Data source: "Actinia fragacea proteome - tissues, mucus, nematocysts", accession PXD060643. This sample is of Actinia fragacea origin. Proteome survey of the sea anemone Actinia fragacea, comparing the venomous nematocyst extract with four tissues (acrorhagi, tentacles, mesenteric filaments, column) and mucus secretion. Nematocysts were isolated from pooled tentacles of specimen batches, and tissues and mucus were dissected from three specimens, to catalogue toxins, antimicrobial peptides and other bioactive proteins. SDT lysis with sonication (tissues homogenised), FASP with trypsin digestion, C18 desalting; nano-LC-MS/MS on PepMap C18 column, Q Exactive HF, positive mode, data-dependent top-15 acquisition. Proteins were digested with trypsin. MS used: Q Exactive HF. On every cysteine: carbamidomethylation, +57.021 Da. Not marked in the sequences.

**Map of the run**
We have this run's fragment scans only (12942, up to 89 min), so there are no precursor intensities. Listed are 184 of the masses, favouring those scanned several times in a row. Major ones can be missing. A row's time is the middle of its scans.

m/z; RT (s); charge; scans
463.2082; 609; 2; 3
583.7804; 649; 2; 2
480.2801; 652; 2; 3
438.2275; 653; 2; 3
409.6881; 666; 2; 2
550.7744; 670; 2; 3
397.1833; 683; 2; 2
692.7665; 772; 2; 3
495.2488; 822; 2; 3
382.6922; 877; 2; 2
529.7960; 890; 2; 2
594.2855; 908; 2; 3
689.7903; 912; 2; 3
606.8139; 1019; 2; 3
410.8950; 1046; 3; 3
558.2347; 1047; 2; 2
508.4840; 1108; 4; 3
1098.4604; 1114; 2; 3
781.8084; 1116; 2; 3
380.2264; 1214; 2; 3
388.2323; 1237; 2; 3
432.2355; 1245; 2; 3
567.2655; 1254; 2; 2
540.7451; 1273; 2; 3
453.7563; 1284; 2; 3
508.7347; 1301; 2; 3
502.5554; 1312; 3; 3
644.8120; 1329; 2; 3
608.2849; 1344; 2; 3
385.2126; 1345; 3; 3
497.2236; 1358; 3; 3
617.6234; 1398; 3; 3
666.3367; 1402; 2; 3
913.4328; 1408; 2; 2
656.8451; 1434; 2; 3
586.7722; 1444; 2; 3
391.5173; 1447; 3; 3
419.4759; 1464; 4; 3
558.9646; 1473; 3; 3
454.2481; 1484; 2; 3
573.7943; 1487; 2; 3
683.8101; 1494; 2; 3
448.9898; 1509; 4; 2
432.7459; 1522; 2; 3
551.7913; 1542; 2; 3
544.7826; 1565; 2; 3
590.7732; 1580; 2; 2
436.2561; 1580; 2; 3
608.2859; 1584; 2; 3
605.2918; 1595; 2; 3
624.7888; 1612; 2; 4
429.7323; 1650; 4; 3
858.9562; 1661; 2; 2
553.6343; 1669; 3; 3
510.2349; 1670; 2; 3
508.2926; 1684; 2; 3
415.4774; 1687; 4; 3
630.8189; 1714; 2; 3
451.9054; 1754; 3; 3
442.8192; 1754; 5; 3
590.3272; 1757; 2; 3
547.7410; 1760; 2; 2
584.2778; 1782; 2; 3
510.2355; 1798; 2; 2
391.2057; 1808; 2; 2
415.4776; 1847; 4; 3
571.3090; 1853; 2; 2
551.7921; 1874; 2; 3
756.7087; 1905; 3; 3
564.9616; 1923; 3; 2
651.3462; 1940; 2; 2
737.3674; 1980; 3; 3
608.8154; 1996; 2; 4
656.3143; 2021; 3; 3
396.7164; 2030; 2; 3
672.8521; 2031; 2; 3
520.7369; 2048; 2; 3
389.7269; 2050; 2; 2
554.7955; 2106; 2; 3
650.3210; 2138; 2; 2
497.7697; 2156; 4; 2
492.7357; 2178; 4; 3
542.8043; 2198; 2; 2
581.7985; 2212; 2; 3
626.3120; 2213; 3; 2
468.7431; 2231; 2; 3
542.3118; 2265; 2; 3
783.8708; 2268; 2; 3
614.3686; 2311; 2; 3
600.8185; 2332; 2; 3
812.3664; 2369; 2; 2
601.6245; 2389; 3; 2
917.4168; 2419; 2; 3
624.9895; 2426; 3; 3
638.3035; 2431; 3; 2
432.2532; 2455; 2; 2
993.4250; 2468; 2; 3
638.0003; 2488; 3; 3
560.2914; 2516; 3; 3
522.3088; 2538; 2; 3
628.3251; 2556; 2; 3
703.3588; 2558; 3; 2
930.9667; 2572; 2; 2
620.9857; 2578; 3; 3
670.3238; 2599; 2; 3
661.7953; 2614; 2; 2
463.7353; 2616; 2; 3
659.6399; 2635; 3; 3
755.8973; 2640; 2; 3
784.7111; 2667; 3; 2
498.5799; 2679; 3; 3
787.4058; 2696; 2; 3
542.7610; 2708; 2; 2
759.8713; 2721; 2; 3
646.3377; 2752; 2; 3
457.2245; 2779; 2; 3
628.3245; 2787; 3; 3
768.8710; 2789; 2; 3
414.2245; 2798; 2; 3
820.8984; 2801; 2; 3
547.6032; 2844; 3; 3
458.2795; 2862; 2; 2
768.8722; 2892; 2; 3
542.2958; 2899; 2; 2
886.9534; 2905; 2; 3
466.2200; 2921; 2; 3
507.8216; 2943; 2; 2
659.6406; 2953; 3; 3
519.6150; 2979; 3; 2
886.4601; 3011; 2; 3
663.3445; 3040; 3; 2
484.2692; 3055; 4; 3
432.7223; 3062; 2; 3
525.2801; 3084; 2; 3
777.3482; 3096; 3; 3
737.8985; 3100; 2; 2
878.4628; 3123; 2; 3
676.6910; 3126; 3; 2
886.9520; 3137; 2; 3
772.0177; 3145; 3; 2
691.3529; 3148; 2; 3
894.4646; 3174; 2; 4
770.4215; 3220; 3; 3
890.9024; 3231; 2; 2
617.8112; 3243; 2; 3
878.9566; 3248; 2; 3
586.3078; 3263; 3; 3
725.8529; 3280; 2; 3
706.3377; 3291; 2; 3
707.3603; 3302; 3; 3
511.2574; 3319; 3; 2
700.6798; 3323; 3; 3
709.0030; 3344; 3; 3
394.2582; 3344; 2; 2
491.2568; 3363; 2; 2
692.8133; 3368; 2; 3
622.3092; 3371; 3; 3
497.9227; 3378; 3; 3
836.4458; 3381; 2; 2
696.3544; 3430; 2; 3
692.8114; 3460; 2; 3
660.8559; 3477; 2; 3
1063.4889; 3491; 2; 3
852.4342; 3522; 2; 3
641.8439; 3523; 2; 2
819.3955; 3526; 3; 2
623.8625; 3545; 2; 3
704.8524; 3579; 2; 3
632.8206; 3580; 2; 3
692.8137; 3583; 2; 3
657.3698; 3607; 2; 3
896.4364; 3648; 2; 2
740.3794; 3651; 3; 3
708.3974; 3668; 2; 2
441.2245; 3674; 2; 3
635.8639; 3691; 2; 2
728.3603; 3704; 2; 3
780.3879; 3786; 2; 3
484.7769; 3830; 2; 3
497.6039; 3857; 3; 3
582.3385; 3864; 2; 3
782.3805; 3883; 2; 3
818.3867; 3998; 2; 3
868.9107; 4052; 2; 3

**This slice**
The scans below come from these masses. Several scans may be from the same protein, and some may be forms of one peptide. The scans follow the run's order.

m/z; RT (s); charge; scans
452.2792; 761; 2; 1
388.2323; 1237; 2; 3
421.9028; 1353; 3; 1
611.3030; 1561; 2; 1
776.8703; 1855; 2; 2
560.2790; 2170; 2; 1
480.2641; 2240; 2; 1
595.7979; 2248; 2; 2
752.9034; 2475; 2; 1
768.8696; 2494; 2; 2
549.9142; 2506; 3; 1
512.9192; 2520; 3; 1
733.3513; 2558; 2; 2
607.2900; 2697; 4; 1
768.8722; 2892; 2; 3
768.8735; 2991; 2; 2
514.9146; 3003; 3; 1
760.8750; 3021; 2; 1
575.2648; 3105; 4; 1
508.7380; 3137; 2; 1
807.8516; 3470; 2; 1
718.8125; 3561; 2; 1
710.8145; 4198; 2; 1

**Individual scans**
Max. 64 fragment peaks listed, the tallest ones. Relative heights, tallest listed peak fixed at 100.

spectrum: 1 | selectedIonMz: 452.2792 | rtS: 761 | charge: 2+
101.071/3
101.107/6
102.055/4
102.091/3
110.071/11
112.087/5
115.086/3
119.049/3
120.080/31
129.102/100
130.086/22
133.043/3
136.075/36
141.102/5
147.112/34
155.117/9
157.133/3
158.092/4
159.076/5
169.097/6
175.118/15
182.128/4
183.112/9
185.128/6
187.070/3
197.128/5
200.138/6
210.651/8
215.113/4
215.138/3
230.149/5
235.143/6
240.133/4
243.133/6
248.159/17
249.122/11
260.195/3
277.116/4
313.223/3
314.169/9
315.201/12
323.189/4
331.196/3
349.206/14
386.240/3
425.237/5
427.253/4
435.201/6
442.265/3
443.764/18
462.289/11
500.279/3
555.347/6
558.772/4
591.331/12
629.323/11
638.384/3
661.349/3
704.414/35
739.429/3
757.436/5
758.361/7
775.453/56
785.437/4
First choice: KALELTTK - 0.99
Source protein: Uncharacterized protein LOC116290938 (LOC116290938, A0A6P8HMQ5, Actinia tenebrosa)
Assigned peaks:
101.107 a1
102.055 E immonium
129.102 y1-H2O
130.086 y1-NH3
147.112 y1
157.133 internal AL-CO
182.128 b2-H2O
183.112 b2-NH3
185.128 internal AL
197.128 internal LT-H2O
200.138 b2
215.138 internal LT
230.149 y2-H2O
243.133 internal LE
248.159 y2
313.223 b3
314.169 internal ALE
331.196 y3-H2O
349.206 y3
425.237 b4-NH3
427.253 internal ALEL
442.265 b4
443.764 p-NH3^2+
462.289 y4
555.347 b5
591.331 y5
638.384 b6-H2O
704.414 y6
739.429 b7-H2O
757.436 b7
775.453 y7

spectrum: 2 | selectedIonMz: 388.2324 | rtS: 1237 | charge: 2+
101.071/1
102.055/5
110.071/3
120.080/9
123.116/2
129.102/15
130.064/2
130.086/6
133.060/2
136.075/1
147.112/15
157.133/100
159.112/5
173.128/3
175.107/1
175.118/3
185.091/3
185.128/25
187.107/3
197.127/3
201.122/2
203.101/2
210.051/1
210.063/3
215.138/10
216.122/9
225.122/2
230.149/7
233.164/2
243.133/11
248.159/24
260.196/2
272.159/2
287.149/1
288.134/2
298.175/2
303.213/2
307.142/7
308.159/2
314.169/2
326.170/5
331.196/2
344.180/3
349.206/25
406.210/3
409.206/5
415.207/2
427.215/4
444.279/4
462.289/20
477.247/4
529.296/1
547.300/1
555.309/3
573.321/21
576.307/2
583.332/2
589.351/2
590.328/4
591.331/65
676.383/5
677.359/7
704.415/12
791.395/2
Relative to scan 1, this peptide measures about 128.09 Da lighter. The peaks in common include scan 1's y1, y2, y3, y4, y5 and y6. Shifted by that mass: scan 1's b3 to 185.128 (b2 here), b4 to 314.169 (b3 here).
First choice: ALELTTK - 0.99
Source protein: Uncharacterized protein LOC116290938 (LOC116290938, A0A6P8HMQ5, Actinia tenebrosa)
Assigned peaks:
102.055 E immonium
129.102 y1-H2O
130.086 y1-NH3
147.112 y1
157.133 a2
175.107 internal TT-CO
185.091 internal TT-H2O
185.128 b2
197.127 internal LT-H2O
203.101 internal TT
215.138 internal LT
225.122 internal LE-H2O
230.149 y2-H2O
243.133 internal LE
248.159 y2
314.169 b3
326.170 internal ELT-H2O
331.196 y3-H2O
344.180 internal ELT
349.206 y3
444.279 y4-H2O
462.289 y4
573.321 y5-H2O
591.331 y5
704.415 y6

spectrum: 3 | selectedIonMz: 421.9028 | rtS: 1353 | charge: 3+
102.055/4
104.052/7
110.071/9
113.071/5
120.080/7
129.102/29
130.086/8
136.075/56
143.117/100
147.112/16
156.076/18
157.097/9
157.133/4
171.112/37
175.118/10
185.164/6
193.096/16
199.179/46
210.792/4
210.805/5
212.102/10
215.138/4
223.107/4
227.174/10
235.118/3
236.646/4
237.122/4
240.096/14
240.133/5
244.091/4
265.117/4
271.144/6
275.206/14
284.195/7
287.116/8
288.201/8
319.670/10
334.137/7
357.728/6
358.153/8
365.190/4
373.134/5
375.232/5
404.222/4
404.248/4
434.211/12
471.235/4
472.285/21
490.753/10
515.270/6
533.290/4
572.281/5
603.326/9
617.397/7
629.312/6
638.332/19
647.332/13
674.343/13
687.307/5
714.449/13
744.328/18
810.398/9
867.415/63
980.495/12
First choice: AVLLGYNEEKK - 0.99
Source protein: Uncharacterized protein LOC116290938 (LOC116290938, A0A6P8HMQ5, Actinia tenebrosa)
Assigned peaks:
102.055 E immonium
129.102 y1-H2O
130.086 y1-NH3
136.075 Y immonium
143.117 a2
147.112 y1
171.112 b2
199.179 internal LL-CO
227.174 internal LL
244.091 internal NE
275.206 y2
284.195 b3
373.134 internal NEE
404.248 y3
434.211 y7^2+
490.753 y8^2+
533.290 y4
647.332 y5
810.398 y6
867.415 y7
980.495 y8

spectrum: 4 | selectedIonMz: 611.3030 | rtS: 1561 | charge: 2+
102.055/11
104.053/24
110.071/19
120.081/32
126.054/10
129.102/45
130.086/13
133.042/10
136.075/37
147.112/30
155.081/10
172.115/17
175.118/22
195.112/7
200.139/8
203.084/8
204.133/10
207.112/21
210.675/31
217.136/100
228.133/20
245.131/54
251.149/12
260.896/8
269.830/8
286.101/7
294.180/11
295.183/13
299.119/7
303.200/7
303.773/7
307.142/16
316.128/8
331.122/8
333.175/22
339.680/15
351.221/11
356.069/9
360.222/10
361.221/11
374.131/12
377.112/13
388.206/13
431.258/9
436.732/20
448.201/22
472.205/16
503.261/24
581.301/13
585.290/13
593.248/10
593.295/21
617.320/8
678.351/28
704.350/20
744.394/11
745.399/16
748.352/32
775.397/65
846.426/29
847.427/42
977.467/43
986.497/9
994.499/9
First choice: MIMAASGEQVGK - 0.99
Source protein: Uncharacterized protein LOC116290938 (LOC116290938, A0A6P8HMQ5, Actinia tenebrosa)
Assigned peaks:
102.055 E immonium
104.053 M immonium
129.102 y1-H2O
130.086 y1-NH3
147.112 y1
204.133 y2
217.136 a2
245.131 b2
303.200 y3
431.258 y4
617.320 y6
704.350 y7
775.397 y8
846.426 y9
977.467 y10

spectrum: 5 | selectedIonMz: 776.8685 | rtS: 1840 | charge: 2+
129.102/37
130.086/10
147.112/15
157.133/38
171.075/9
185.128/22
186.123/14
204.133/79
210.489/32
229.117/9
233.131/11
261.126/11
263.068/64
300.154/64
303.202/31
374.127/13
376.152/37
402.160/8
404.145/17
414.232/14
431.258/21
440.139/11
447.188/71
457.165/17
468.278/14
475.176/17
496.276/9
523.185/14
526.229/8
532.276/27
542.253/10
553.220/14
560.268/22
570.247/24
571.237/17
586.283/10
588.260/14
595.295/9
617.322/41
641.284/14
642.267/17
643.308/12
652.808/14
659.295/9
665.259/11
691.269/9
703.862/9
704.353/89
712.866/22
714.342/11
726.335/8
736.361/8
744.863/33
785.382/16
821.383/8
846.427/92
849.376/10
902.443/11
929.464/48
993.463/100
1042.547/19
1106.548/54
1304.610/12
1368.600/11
Relative to scan 4, the neutral mass is about 331.13 Da heavier. The peaks in common include that scan's y1, y2, y3, y4, y6, y7 and y9. Shifted by that mass: scan 4's y8 to 1106.548 (y11 here).
First choice: ALDM[+15.9949]IM[+15.9949]AASGEQVGK - 0.99
Source protein: Uncharacterized protein LOC116290938 (LOC116290938, A0A6P8HMQ5, Actinia tenebrosa)
Assigned peaks:
129.102 y1-H2O
130.086 y1-NH3
147.112 y1
157.133 a2
185.128 b2
186.123 y2-H2O
204.133 y2
229.117 internal LD
233.131 internal M[+15.9949]I-CO
261.126 internal M[+15.9949]I
263.068 internal DM[+15.9949]
300.154 b3
303.202 y3
376.152 internal LDM[+15.9949]
402.160 internal SGEQ
414.232 y4-NH3
431.258 y4
447.188 b4
496.276 b5-CH4SO
523.185 internal DM[+15.9949]IM[+15.9949]
532.276 a5
560.268 b5
617.322 y6
643.308 b6-CH4SO
704.353 y7
714.342 b7-CH4SO
744.863 p-CH4SO^2+
785.382 b8-CH4SO
821.383 a8
846.427 y9
849.376 b8
929.464 y10-CH4SO
993.463 y10
1042.547 y11-CH4SO
1106.548 y11
1304.610 y13-CH4SO
1368.600 y13

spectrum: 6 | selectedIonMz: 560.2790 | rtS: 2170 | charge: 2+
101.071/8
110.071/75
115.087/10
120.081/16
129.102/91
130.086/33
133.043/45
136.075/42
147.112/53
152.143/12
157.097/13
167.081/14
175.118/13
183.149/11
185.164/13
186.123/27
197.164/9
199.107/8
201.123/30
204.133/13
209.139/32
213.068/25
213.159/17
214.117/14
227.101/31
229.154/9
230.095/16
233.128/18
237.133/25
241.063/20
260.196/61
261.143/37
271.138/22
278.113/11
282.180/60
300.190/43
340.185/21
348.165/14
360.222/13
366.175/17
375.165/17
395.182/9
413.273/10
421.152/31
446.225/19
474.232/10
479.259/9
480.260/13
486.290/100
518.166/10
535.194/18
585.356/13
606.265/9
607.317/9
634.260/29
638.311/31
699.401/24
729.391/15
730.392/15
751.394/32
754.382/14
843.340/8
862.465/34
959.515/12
First choice: CPYNVPELK - 0.99
Source protein: Uncharacterized protein LOC116290938 (LOC116290938, A0A6P8HMQ5, Actinia tenebrosa)
Assigned peaks:
129.102 y1-H2O
130.086 y1-NH3
133.043 a1
136.075 Y immonium
147.112 y1
230.095 a2
260.196 y2
340.185 internal PEL
375.165 internal PYN
421.152 b3
474.232 internal PYNV
480.260 y8^2+
486.290 y4
518.166 b4-NH3
535.194 b4
585.356 y5
606.265 a5
634.260 b5
699.401 y6
862.465 y7
959.515 y8

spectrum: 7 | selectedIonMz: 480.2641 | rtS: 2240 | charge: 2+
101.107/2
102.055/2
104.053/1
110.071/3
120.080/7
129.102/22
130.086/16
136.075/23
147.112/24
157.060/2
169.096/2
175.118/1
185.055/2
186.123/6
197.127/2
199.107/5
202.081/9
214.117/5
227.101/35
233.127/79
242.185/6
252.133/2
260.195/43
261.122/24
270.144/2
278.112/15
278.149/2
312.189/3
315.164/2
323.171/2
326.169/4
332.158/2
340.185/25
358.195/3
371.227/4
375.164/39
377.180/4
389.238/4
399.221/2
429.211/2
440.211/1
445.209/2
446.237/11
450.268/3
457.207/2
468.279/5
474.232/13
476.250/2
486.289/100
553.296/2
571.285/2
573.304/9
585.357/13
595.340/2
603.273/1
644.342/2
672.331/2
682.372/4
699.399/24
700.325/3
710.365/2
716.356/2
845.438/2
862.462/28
Relative to scan 6, this peptide measures about 160.03 Da lighter. The peaks in common include scan 6's y1, y2, y4, y5, y6 and y7. Moved by the same mass: scan 6's b3 to 261.122 (b2 here), b4 to 375.164 (b3 here), b5 to 474.232 (b4 here).
First choice: PYNVPELK - 0.99
Source protein: Uncharacterized protein LOC116290938 (LOC116290938, A0A6P8HMQ5, Actinia tenebrosa)
Assigned peaks:
101.107 K immonium
102.055 E immonium
129.102 y1-H2O
130.086 y1-NH3
136.075 Y immonium
147.112 y1
186.123 internal NV-CO
197.127 internal VP
199.107 internal PE-CO
214.117 internal NV
227.101 internal PE
233.127 a2
242.185 y2-H2O
260.195 y2
261.122 b2
278.112 internal YN
326.169 internal VPE
340.185 internal PEL
371.227 y3-H2O
375.164 b3
377.180 internal YNV
389.238 y3
440.211 internal NVPE
446.237 a4
457.207 b4-NH3
468.279 y4-H2O
474.232 b4
486.289 y4
571.285 b5
585.357 y5
672.331 a6
682.372 y6-NH3
699.399 y6
700.325 b6
845.438 y7-NH3
862.462 y7

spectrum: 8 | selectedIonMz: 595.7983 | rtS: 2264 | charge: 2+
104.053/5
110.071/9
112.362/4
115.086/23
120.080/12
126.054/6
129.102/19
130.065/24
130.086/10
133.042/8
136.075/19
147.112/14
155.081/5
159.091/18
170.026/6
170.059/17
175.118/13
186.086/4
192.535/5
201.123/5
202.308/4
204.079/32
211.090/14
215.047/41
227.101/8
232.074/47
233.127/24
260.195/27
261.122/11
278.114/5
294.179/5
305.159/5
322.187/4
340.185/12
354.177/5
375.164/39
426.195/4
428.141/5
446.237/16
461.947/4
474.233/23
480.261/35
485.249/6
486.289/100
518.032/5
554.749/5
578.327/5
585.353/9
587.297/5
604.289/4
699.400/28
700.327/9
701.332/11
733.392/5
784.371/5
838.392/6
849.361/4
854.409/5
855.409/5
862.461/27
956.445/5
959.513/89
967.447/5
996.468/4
Compared with scan 6, this peptide measures about 71.04 Da heavier. Shared peaks include that scan's y1, y2, y4, y5, y6, y7, y8 and y8^2+.
First choice: ACPYNVPELK - 0.99
Source protein: Uncharacterized protein LOC116290938 (LOC116290938, A0A6P8HMQ5, Actinia tenebrosa)
Assigned peaks:
129.102 y1-H2O
130.086 y1-NH3
133.042 C(cam) immonium
136.075 Y immonium
147.112 y1
204.079 a2
227.101 internal PE
232.074 b2
233.127 internal PY-CO
260.195 y2
261.122 internal PY
278.114 internal YN
340.185 internal PEL
375.164 internal PYN
474.233 internal PYNV
480.261 y8^2+
486.289 y4
585.353 y5
699.400 y6
700.327 internal PYNVPE
862.461 y7
959.513 y8

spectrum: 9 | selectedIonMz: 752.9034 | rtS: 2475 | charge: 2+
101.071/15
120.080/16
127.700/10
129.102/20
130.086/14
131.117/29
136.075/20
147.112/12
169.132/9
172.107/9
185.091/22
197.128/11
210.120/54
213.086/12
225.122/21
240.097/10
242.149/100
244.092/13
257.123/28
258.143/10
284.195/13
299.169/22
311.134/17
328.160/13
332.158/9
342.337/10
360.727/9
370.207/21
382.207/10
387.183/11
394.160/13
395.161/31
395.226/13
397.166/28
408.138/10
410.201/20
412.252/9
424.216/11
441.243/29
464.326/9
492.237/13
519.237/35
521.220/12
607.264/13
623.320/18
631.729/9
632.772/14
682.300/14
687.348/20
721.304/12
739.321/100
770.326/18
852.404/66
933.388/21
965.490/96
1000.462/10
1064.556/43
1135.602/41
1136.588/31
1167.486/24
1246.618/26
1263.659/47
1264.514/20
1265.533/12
First choice: IQQAVLLGYNEEK - 0.99
Source protein: Uncharacterized protein LOC116290938 (LOC116290938, A0A6P8HMQ5, Actinia tenebrosa)
Assigned peaks:
101.071 Q immonium
129.102 y1-H2O
130.086 y1-NH3
136.075 Y immonium
147.112 y1
225.122 b2-NH3
242.149 b2
244.092 internal NE
257.123 internal QQ
258.143 y2-H2O
284.195 internal AVL
299.169 internal QAV
328.160 internal QQA
370.207 b3
387.183 y3-H2O
412.252 internal QAVL
424.216 b4-NH3
441.243 b4
519.237 y4
623.320 y11-H2O^2+
682.300 y5
687.348 y12-H2O^2+
721.304 y6-H2O
739.321 y6
852.404 y7
965.490 y8
1064.556 y9
1135.602 y10
1246.618 y11-NH3
1263.659 y11

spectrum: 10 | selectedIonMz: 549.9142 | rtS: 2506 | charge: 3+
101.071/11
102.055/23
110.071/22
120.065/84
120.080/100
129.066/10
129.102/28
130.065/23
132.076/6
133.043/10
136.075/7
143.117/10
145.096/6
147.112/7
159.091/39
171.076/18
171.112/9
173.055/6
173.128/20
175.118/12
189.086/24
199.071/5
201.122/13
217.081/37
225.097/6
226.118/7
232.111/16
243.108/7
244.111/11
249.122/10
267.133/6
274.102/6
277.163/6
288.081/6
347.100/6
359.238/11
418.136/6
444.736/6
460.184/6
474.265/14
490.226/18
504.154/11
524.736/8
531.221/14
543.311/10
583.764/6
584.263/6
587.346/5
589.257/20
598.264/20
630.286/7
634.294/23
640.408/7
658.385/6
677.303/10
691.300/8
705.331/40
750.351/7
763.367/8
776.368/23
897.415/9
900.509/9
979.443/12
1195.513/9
First choice: TDGDDKPIHSEWFT - 0.99
Source protein: Uncharacterized protein LOC116290938 (LOC116290938, A0A6P8HMQ5, Actinia tenebrosa)
Assigned peaks:
102.055 y1-H2O
110.071 H immonium
120.065 y1
120.080 F immonium
159.091 W immonium
173.055 internal DG
189.086 a2
199.071 b2-H2O
217.081 b2
225.097 internal HS
249.122 y2-H2O
267.133 y2
274.102 b3
288.081 internal DGD
490.226 b9^2+
504.154 b5
524.736 b10-H2O^2+
589.257 b11-H2O^2+
598.264 b11^2+
691.300 b12^2+
750.351 internal PIHSEW
979.443 b9
1195.513 b11

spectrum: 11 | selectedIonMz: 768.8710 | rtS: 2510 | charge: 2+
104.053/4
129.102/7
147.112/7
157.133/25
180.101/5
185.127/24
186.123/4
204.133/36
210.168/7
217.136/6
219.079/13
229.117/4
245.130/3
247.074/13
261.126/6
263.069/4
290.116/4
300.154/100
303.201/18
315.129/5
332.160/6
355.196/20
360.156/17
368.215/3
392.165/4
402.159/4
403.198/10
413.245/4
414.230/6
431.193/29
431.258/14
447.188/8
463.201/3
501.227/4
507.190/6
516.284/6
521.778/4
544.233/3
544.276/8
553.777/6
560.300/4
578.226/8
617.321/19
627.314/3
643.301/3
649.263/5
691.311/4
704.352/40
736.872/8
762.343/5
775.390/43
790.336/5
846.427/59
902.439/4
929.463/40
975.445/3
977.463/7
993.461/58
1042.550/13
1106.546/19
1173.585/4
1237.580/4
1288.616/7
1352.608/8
Relative to scan 5, the neutral mass is about 16.00 Da lighter. The peaks in common include that scan's y2, y3, y4, y6, y7, y9, y10 and y11. Shifted by that mass: that scan's b4 to 431.193, b5 to 544.276, y13 to 1352.608.
First choice: ALDMIM[+15.9949]AASGEQVGK - 0.99
Source protein: Uncharacterized protein LOC116290938 (LOC116290938, A0A6P8HMQ5, Actinia tenebrosa)
Assigned peaks:
104.053 M immonium
129.102 y1-H2O
147.112 y1
157.133 a2
185.127 b2
186.123 y2-H2O
204.133 y2
217.136 internal MI-CO
219.079 internal M[+15.9949]A
229.117 internal LD
245.130 internal MI
247.074 internal DM
261.126 internal IM[+15.9949]
290.116 internal M[+15.9949]AA
300.154 b3
303.201 y3
315.129 internal GEQ
332.160 internal IM[+15.9949]A
360.156 internal LDM
392.165 internal MIM[+15.9949]
402.159 internal SGEQ
403.198 a4
413.245 y4-H2O
414.230 y4-NH3
431.193 b4
431.258 y4
463.201 internal MIM[+15.9949]A
507.190 internal DMIM[+15.9949]
516.284 a5
521.778 y11-CH4SO^2+
544.276 b5
553.777 y11^2+
560.300 y5
617.321 y6
627.314 b6-CH4SO
691.311 b6
704.352 y7
736.872 p-CH4SO^2+
762.343 b7
775.390 y8
846.427 y9
929.463 y10-CH4SO
975.445 y10-H2O
993.461 y10
1042.550 y11-CH4SO
1106.546 y11
1173.585 y12-CH4SO
1237.580 y12
1288.616 y13-CH4SO
1352.608 y13

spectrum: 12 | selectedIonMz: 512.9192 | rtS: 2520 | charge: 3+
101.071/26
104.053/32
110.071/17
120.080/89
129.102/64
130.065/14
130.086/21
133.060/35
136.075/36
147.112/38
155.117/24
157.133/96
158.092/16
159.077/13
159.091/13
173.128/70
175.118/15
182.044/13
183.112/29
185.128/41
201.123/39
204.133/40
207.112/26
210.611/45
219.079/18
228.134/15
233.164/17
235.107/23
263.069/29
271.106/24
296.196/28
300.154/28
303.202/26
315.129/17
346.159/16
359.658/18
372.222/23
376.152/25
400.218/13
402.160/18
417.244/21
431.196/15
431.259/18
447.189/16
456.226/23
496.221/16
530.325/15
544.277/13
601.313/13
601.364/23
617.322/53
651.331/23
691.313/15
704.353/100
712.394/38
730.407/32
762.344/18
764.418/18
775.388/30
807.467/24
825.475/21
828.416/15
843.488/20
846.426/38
Same neutral mass as scan 11, in a different charge state and at about the same time. Recurring here: scan 11's y1, y2, y3, y4, y6, y7, y8 and y9.
First choice: ALDMIM[+15.9949]AASGEQVGK - 0.85; alternatively ALDM[+15.9949]IMAASGEQVGK - 0.15
Source protein: Uncharacterized protein LOC116290938 (LOC116290938, A0A6P8HMQ5, Actinia tenebrosa)
Assigned peaks (top candidate):
101.071 Q immonium
104.053 M immonium
129.102 y1-H2O
130.086 y1-NH3
147.112 y1
157.133 a2
185.128 b2
204.133 y2
300.154 b3
303.202 y3
315.129 internal GEQ
402.160 internal SGEQ
431.196 b4
431.259 y4
544.277 b5
617.322 y6
691.313 b6
704.353 y7
762.344 b7
775.388 y8
828.416 y9-H2O
846.426 y9

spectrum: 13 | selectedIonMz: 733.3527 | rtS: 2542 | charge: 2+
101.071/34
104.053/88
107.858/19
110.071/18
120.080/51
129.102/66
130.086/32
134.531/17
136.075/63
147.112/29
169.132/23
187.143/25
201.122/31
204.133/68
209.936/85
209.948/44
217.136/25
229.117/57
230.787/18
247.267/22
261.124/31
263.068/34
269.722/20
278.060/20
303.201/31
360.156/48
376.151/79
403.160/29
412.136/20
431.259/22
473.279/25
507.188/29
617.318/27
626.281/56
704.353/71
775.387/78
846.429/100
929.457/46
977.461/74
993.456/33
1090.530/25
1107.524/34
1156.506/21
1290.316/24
Against scan 11, this peptide measures about 71.04 Da lighter. Shared peaks include that scan's y2, y3, y4, y6, y7, y8, y9 and y10. Shifted by that mass: scan 11's b3 to 229.117 (b2 here), b4 to 360.156 (b3 here).
First choice: LDMIM[+15.9949]AASGEQVGK - 0.55; alternatively LDM[+15.9949]IMAASGEQVGK - 0.40
Source protein: Uncharacterized protein LOC116290938 (LOC116290938, A0A6P8HMQ5, Actinia tenebrosa)
Assigned peaks (top candidate):
101.071 Q immonium
104.053 M immonium
129.102 y1-H2O
130.086 y1-NH3
147.112 y1
201.122 a2
204.133 y2
229.117 b2
303.201 y3
360.156 b3
431.259 y4
507.188 internal DMIM[+15.9949]
617.318 y6
704.353 y7
775.387 y8
846.429 y9
929.457 y10-CH4SO
993.456 y10

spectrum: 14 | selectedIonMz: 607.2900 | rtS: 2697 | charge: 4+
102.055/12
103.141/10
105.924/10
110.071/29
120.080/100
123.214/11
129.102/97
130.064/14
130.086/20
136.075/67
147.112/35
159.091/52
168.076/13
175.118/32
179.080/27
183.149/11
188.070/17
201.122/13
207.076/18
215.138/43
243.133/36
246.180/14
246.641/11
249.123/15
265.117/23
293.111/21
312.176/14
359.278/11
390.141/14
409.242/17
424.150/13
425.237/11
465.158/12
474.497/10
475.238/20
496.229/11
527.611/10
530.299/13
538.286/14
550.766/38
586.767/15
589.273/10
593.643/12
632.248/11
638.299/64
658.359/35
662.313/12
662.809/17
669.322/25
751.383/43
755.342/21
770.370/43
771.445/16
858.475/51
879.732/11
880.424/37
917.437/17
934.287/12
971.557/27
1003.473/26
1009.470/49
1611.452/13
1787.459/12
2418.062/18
First choice: KTDGDDKPIHSEWFTMEYVK - 0.90
Source protein: Uncharacterized protein LOC116290938 (LOC116290938, A0A6P8HMQ5, Actinia tenebrosa)
Assigned peaks:
102.055 E immonium
110.071 H immonium
120.080 F immonium
129.102 y1-H2O
130.086 y1-NH3
136.075 Y immonium
147.112 y1
159.091 W immonium
246.180 y2
409.242 y3
424.150 internal MEY
538.286 y4
589.273 b11-NH3^2+
632.248 b6
662.313 b12^2+
662.809 b12^2+ iso1
669.322 y5
755.342 b13^2+
770.370 y6
917.437 y7

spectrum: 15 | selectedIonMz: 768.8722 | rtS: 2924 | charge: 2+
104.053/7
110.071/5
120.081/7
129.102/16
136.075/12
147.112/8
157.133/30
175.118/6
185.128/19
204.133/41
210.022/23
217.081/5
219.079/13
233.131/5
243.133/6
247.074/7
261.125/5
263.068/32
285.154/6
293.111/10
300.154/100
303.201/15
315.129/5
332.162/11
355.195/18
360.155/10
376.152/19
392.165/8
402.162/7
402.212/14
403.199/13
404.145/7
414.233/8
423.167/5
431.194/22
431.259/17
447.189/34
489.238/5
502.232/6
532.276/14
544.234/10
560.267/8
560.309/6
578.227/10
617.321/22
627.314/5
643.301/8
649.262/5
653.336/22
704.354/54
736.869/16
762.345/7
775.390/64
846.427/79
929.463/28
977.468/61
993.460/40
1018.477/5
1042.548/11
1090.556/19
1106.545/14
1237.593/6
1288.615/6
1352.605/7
The same precursor as scan 11, but 7 min later. A modification may sit on another residue here, which would move the fragments between the two sites. The peaks in common include scan 11's y3, y4, y6, y7, y8, y9, y12 and y13.
First choice: ALDM[+15.9949]IMAASGEQVGK - 0.80; alternatively ALDMIM[+15.9949]AASGEQVGK - 0.20
Source protein: Uncharacterized protein LOC116290938 (LOC116290938, A0A6P8HMQ5, Actinia tenebrosa)
Assigned peaks (top candidate):
104.053 M immonium
129.102 y1-H2O
147.112 y1
157.133 a2
185.128 b2
204.133 y2
233.131 internal M[+15.9949]I-CO
261.125 internal M[+15.9949]I
263.068 internal DM[+15.9949]
285.154 internal QVG
300.154 b3
303.201 y3
315.129 internal GEQ
376.152 internal LDM[+15.9949]
392.165 internal M[+15.9949]IM
402.162 internal SGEQ
414.233 y4-NH3
431.259 y4
447.189 b4
489.238 y10^2+
532.276 a5
560.267 b5
617.321 y6
627.314 b6-CH4SO
704.354 y7
736.869 p-CH4SO^2+
762.345 b7
775.390 y8
846.427 y9
977.468 y10
1090.556 y11
1237.593 y12
1288.615 y13-CH4SO
1352.605 y13

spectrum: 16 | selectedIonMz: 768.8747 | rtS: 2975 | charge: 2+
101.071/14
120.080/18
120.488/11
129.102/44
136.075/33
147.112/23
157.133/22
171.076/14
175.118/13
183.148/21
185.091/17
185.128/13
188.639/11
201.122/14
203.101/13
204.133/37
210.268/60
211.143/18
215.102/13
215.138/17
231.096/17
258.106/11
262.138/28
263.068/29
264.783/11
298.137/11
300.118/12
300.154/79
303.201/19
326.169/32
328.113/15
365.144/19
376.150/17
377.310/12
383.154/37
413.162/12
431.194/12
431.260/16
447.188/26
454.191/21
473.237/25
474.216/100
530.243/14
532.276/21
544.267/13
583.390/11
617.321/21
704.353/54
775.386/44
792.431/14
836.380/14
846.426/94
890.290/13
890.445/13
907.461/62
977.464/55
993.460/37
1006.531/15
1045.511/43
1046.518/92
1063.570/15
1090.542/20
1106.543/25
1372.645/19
Same neutral mass as scan 12, at another charge, but 8 min later. The peaks in common include that scan's y1, y2, y3, y4, y6, y7, y8 and y9.
First choice: ALDMIM[+15.9949]AASGEQVGK - 0.90; alternatively ALDM[+15.9949]IMAASGEQVGK - 0.10
Source protein: Uncharacterized protein LOC116290938 (LOC116290938, A0A6P8HMQ5, Actinia tenebrosa)
Assigned peaks (top candidate):
101.071 Q immonium
129.102 y1-H2O
147.112 y1
157.133 a2
185.128 b2
204.133 y2
300.154 b3
303.201 y3
431.194 b4
431.260 y4
473.237 internal LDMI
617.321 y6
704.353 y7
775.386 y8
846.426 y9
993.460 y10
1106.543 y11

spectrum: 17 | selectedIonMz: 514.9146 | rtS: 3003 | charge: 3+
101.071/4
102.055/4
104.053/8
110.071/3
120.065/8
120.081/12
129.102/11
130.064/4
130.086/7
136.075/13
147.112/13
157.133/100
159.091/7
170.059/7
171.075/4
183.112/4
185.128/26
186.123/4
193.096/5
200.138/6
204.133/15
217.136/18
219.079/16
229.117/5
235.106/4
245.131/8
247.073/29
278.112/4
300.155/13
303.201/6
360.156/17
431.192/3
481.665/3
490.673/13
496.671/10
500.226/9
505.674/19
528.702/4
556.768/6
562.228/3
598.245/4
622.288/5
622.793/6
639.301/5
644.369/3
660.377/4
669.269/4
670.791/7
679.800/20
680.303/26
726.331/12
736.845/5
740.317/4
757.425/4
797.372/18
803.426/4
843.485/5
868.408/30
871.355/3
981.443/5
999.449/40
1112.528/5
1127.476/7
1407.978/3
Against scan 12, the neutral mass is about 5.99 Da heavier. Shared peaks include that scan's b2, b3, b4, y1, y2 and y3.
First choice: ALDMIMAASGEQVGK plus a sodium ion in place of a proton (+21.982 Da), site not determined - 0.90
Source protein: Uncharacterized protein LOC116290938 (LOC116290938, A0A6P8HMQ5, Actinia tenebrosa)
Assigned peaks:
101.071 Q immonium
104.053 M immonium
129.102 y1-H2O
130.086 y1-NH3
147.112 y1
157.133 a2
185.128 b2
186.123 y2-H2O
204.133 y2
217.136 internal MI-CO
219.079 internal DM-CO
229.117 internal LD
245.131 internal MI
247.073 internal DM
300.155 b3
303.201 y3
360.156 internal LDM
431.192 b4
500.226 y10^2+
556.768 y11^2+
622.288 y12^2+
622.793 y12^2+ iso1
639.301 y6
670.791 y13-H2O^2+
679.800 y13^2+
680.303 y13^2+ iso1
726.331 y7
797.372 y8
868.408 y9
981.443 y10-H2O
999.449 y10
1112.528 y11

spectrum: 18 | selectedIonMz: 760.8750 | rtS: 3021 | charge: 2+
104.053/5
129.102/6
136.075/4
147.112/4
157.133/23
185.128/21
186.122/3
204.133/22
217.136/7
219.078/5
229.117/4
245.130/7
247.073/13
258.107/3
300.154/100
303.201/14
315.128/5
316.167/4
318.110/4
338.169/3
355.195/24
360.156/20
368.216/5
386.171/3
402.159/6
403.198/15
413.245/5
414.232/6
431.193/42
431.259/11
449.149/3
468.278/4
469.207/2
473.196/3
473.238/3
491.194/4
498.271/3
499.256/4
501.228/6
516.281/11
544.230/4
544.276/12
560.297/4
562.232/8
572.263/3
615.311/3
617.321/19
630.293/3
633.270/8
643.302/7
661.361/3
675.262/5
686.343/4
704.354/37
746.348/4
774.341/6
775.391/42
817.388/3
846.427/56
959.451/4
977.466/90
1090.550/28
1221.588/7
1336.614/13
Compared with scan 11, the neutral mass is about 15.99 Da lighter. Recurring here: scan 11's y2, y3, y4, y5, y6, y7, y8 and y9. Shifted by that mass: scan 11's b7 to 746.348, y10 to 977.466, y11 to 1090.550, y12 to 1221.588, y13 to 1336.614.
First choice: ALDMIMAASGEQVGK - 0.99
Source protein: Uncharacterized protein LOC116290938 (LOC116290938, A0A6P8HMQ5, Actinia tenebrosa)
Assigned peaks:
104.053 M immonium
129.102 y1-H2O
147.112 y1
157.133 a2
185.128 b2
186.122 y2-H2O
204.133 y2
217.136 internal MI-CO
219.078 internal DM-CO
229.117 internal LD
245.130 internal MI
247.073 internal DM
258.107 internal EQ
300.154 b3
303.201 y3
315.128 internal GEQ
316.167 internal IMA
360.156 internal LDM
402.159 internal SGEQ
403.198 a4
413.245 y4-H2O
414.232 y4-NH3
431.193 b4
431.259 y4
473.238 internal LDMI
491.194 internal DMIM
516.281 a5
544.276 b5
560.297 y5
617.321 y6
686.343 y7-H2O
704.354 y7
746.348 b7
775.391 y8
817.388 b8
846.427 y9
959.451 y10-H2O
977.466 y10
1090.550 y11
1221.588 y12
1336.614 y13

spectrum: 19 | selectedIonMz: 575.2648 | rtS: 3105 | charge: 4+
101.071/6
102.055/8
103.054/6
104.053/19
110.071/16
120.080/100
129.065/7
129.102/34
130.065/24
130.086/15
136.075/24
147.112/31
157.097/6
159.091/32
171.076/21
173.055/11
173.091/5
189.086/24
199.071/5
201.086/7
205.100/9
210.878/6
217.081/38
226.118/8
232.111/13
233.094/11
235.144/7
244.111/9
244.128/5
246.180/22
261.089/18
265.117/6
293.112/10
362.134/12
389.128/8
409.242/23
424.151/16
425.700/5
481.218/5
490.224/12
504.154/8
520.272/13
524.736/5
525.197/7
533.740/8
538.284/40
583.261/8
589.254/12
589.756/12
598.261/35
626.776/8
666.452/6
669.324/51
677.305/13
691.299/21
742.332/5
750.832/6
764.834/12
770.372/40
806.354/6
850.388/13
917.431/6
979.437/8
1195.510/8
Against scan 14, the neutral mass is about 128.10 Da lighter. The peaks in common include scan 14's y1, y2, y3, y4, y5, y6 and y7. Shifted by that mass, divided by the ion's charge: scan 14's b6 to 504.154 (b5 here), b12^2+ to 598.261 (b11^2+ here), b13^2+ to 691.299 (b12^2+ here).
First choice: TDGDDKPIHSEWFTMEYVK - 0.99
Source protein: Uncharacterized protein LOC116290938 (LOC116290938, A0A6P8HMQ5, Actinia tenebrosa)
Assigned peaks:
102.055 E immonium
104.053 M immonium
110.071 H immonium
120.080 F immonium
129.102 y1-H2O
130.086 y1-NH3
136.075 Y immonium
147.112 y1
159.091 W immonium
173.055 internal DG
189.086 a2
199.071 b2-H2O
205.100 internal TM-CO
217.081 b2
233.094 internal TM
244.128 internal DK
246.180 y2
261.089 internal ME
265.117 internal EY-CO
293.112 internal EY
362.134 internal TME
389.128 b4
409.242 y3
424.151 internal MEY
481.218 b9-H2O^2+
490.224 b9^2+
504.154 b5
520.272 y4-H2O
524.736 b10-H2O^2+
525.197 internal TMEY
533.740 b10^2+
538.284 y4
589.254 b11-H2O^2+
589.756 b11-H2O^2+ iso1
598.261 b11^2+
669.324 y5
691.299 b12^2+
764.834 b13^2+
770.372 y6
806.354 b14-H2O^2+
917.431 y7
979.437 b9
1195.510 b11

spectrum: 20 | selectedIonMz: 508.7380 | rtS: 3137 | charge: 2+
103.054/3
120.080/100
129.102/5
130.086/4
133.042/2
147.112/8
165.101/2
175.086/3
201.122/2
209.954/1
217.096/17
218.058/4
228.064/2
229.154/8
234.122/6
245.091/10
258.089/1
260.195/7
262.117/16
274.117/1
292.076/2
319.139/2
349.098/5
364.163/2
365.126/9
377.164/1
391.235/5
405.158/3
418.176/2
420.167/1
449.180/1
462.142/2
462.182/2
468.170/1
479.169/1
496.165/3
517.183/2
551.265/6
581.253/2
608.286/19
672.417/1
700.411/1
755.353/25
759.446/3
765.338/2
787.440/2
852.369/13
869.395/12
First choice: FNFGCMLK - 0.99
Source protein: Uncharacterized protein LOC116290938 (LOC116290938, A0A6P8HMQ5, Actinia tenebrosa)
Assigned peaks:
120.080 F immonium
129.102 y1-H2O
130.086 y1-NH3
133.042 C(cam) immonium
147.112 y1
218.058 internal GC
234.122 a2
245.091 b2-NH3
260.195 y2
262.117 b2
292.076 internal CM
319.139 internal NFG
349.098 internal GCM
365.126 internal FGC
391.235 y3
405.158 internal CML
449.180 b4-NH3
462.182 internal GCML
479.169 internal NFGC
496.165 internal FGCM
551.265 y4
608.286 y5
755.353 y6
852.369 y7-NH3
869.395 y7

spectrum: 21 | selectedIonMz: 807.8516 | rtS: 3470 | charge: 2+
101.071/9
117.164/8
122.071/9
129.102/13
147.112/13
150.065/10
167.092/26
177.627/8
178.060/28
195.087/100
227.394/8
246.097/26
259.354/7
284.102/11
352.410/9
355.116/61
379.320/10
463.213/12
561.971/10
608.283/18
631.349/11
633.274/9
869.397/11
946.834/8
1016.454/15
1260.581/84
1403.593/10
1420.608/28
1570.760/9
Against scan 20, the neutral mass is about 598.23 Da heavier. Recurring here: that scan's y1, y5 and y7.
First choice: GHCPFFNFGCMLK - 0.99
Source protein: Uncharacterized protein LOC116290938 (LOC116290938, A0A6P8HMQ5, Actinia tenebrosa)
Assigned peaks:
129.102 y1-H2O
147.112 y1
167.092 a2
195.087 b2
355.116 b3
608.283 y5
869.397 y7
1016.454 y8
1260.581 y10
1403.593 y11-NH3
1420.608 y11

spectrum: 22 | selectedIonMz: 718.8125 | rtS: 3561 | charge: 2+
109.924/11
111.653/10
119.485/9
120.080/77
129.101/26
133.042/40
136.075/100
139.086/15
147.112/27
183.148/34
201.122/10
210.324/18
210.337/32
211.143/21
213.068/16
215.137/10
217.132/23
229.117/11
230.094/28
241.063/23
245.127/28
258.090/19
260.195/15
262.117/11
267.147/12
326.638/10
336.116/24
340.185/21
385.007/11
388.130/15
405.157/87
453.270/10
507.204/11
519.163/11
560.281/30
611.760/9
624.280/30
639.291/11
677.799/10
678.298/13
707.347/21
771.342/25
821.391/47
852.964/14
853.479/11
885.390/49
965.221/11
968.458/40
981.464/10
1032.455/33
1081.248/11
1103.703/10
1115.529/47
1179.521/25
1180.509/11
First choice: CPFFNFGCM[+15.9949]LK - 0.99
Source protein: Uncharacterized protein LOC116290938 (LOC116290938, A0A6P8HMQ5, Actinia tenebrosa)
Assigned peaks:
120.080 F immonium
129.101 y1-H2O
133.042 a1
147.112 y1
230.094 a2
258.090 b2
260.195 y2
405.157 b3
560.281 y5-CH4SO
624.280 y5
707.347 y6-CH4SO
771.342 y6
821.391 y7-CH4SO
885.390 y7
968.458 y8-CH4SO
1032.455 y8
1115.529 y9-CH4SO
1179.521 y9

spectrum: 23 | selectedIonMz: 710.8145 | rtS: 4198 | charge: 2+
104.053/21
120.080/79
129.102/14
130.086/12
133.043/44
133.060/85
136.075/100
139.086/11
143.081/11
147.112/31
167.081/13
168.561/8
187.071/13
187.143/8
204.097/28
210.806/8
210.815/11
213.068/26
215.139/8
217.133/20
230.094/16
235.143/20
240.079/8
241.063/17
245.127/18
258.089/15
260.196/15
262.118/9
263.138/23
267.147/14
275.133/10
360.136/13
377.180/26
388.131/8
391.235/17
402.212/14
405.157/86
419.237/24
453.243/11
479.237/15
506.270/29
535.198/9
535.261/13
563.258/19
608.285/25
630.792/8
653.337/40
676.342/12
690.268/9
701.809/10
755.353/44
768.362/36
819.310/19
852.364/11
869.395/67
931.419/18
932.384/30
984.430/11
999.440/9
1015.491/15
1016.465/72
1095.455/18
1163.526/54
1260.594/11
Relative to scan 22, this peptide measures about 16.00 Da lighter. Recurring here: that scan's b2, b3, y1 and y2. Moved by the same mass: scan 22's y5 to 608.285, y6 to 755.353, y7 to 869.395, y8 to 1016.465, y9 to 1163.526.
First choice: CPFFNFGCMLK - 0.99
Source protein: Uncharacterized protein LOC116290938 (LOC116290938, A0A6P8HMQ5, Actinia tenebrosa)
Assigned peaks:
104.053 M immonium
120.080 F immonium
129.102 y1-H2O
130.086 y1-NH3
133.043 a1
147.112 y1
217.133 internal PF-CO
230.094 a2
240.079 b2-H2O
245.127 internal PF
258.089 b2
260.196 y2
262.118 internal FN
391.235 y3
405.157 b3
608.285 y5
630.792 y10^2+
701.809 p-H2O^2+
755.353 y6
852.364 y7-NH3
869.395 y7
999.440 y8-NH3
1016.465 y8
1163.526 y9
1260.594 y10

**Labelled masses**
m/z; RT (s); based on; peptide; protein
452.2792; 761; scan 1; KALELTTK; Uncharacterized protein LOC116290938 (A0A6P8HMQ5)
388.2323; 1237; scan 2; ALELTTK; Uncharacterized protein LOC116290938 (A0A6P8HMQ5)
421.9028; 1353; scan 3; AVLLGYNEEKK; Uncharacterized protein LOC116290938 (A0A6P8HMQ5)
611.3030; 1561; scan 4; MIMAASGEQVGK; Uncharacterized protein LOC116290938 (A0A6P8HMQ5)
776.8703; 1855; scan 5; ALDM[+15.9949]IM[+15.9949]AASGEQVGK; Uncharacterized protein LOC116290938 (A0A6P8HMQ5)
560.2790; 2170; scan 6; CPYNVPELK; Uncharacterized protein LOC116290938 (A0A6P8HMQ5)
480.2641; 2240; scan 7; PYNVPELK; Uncharacterized protein LOC116290938 (A0A6P8HMQ5)
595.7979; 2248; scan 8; ACPYNVPELK; Uncharacterized protein LOC116290938 (A0A6P8HMQ5)
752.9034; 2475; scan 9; IQQAVLLGYNEEK; Uncharacterized protein LOC116290938 (A0A6P8HMQ5)
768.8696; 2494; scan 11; ALDMIM[+15.9949]AASGEQVGK; Uncharacterized protein LOC116290938 (A0A6P8HMQ5)
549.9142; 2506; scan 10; TDGDDKPIHSEWFT; Uncharacterized protein LOC116290938 (A0A6P8HMQ5)
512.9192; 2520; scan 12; ALDMIM[+15.9949]AASGEQVGK (site uncertain); Uncharacterized protein LOC116290938 (A0A6P8HMQ5)
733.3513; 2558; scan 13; LDMIM[+15.9949]AASGEQVGK (site uncertain); Uncharacterized protein LOC116290938 (A0A6P8HMQ5)
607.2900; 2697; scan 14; KTDGDDKPIHSEWFTMEYVK; Uncharacterized protein LOC116290938 (A0A6P8HMQ5)
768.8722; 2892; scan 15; ALDM[+15.9949]IMAASGEQVGK (site uncertain); Uncharacterized protein LOC116290938 (A0A6P8HMQ5)
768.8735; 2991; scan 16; ALDMIM[+15.9949]AASGEQVGK (site uncertain); Uncharacterized protein LOC116290938 (A0A6P8HMQ5)
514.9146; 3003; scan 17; ALDMIMAASGEQVGK plus a sodium ion in place of a proton (+21.982 Da), site not determined; Uncharacterized protein LOC116290938 (A0A6P8HMQ5)
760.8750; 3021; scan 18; ALDMIMAASGEQVGK; Uncharacterized protein LOC116290938 (A0A6P8HMQ5)
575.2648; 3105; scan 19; TDGDDKPIHSEWFTMEYVK; Uncharacterized protein LOC116290938 (A0A6P8HMQ5)
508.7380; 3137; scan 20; FNFGCMLK; Uncharacterized protein LOC116290938 (A0A6P8HMQ5)
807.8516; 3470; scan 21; GHCPFFNFGCMLK; Uncharacterized protein LOC116290938 (A0A6P8HMQ5)
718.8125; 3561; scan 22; CPFFNFGCM[+15.9949]LK; Uncharacterized protein LOC116290938 (A0A6P8HMQ5)
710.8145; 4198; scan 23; CPFFNFGCMLK; Uncharacterized protein LOC116290938 (A0A6P8HMQ5)

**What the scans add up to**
- Scans 1, 2, 3, 4, 5, 6, 7, 8, 9, 10, 11, 12, 13, 14, 15, 16, 17, 18, 19, 20, 21, 22 and 23: 16 peptides of Uncharacterized protein LOC116290938 (LOC116290938, A0A6P8HMQ5, Actinia tenebrosa). These scans cover residues 76-89, 140-149, 192-199, 304-318 and 320-351 of its 676 residues.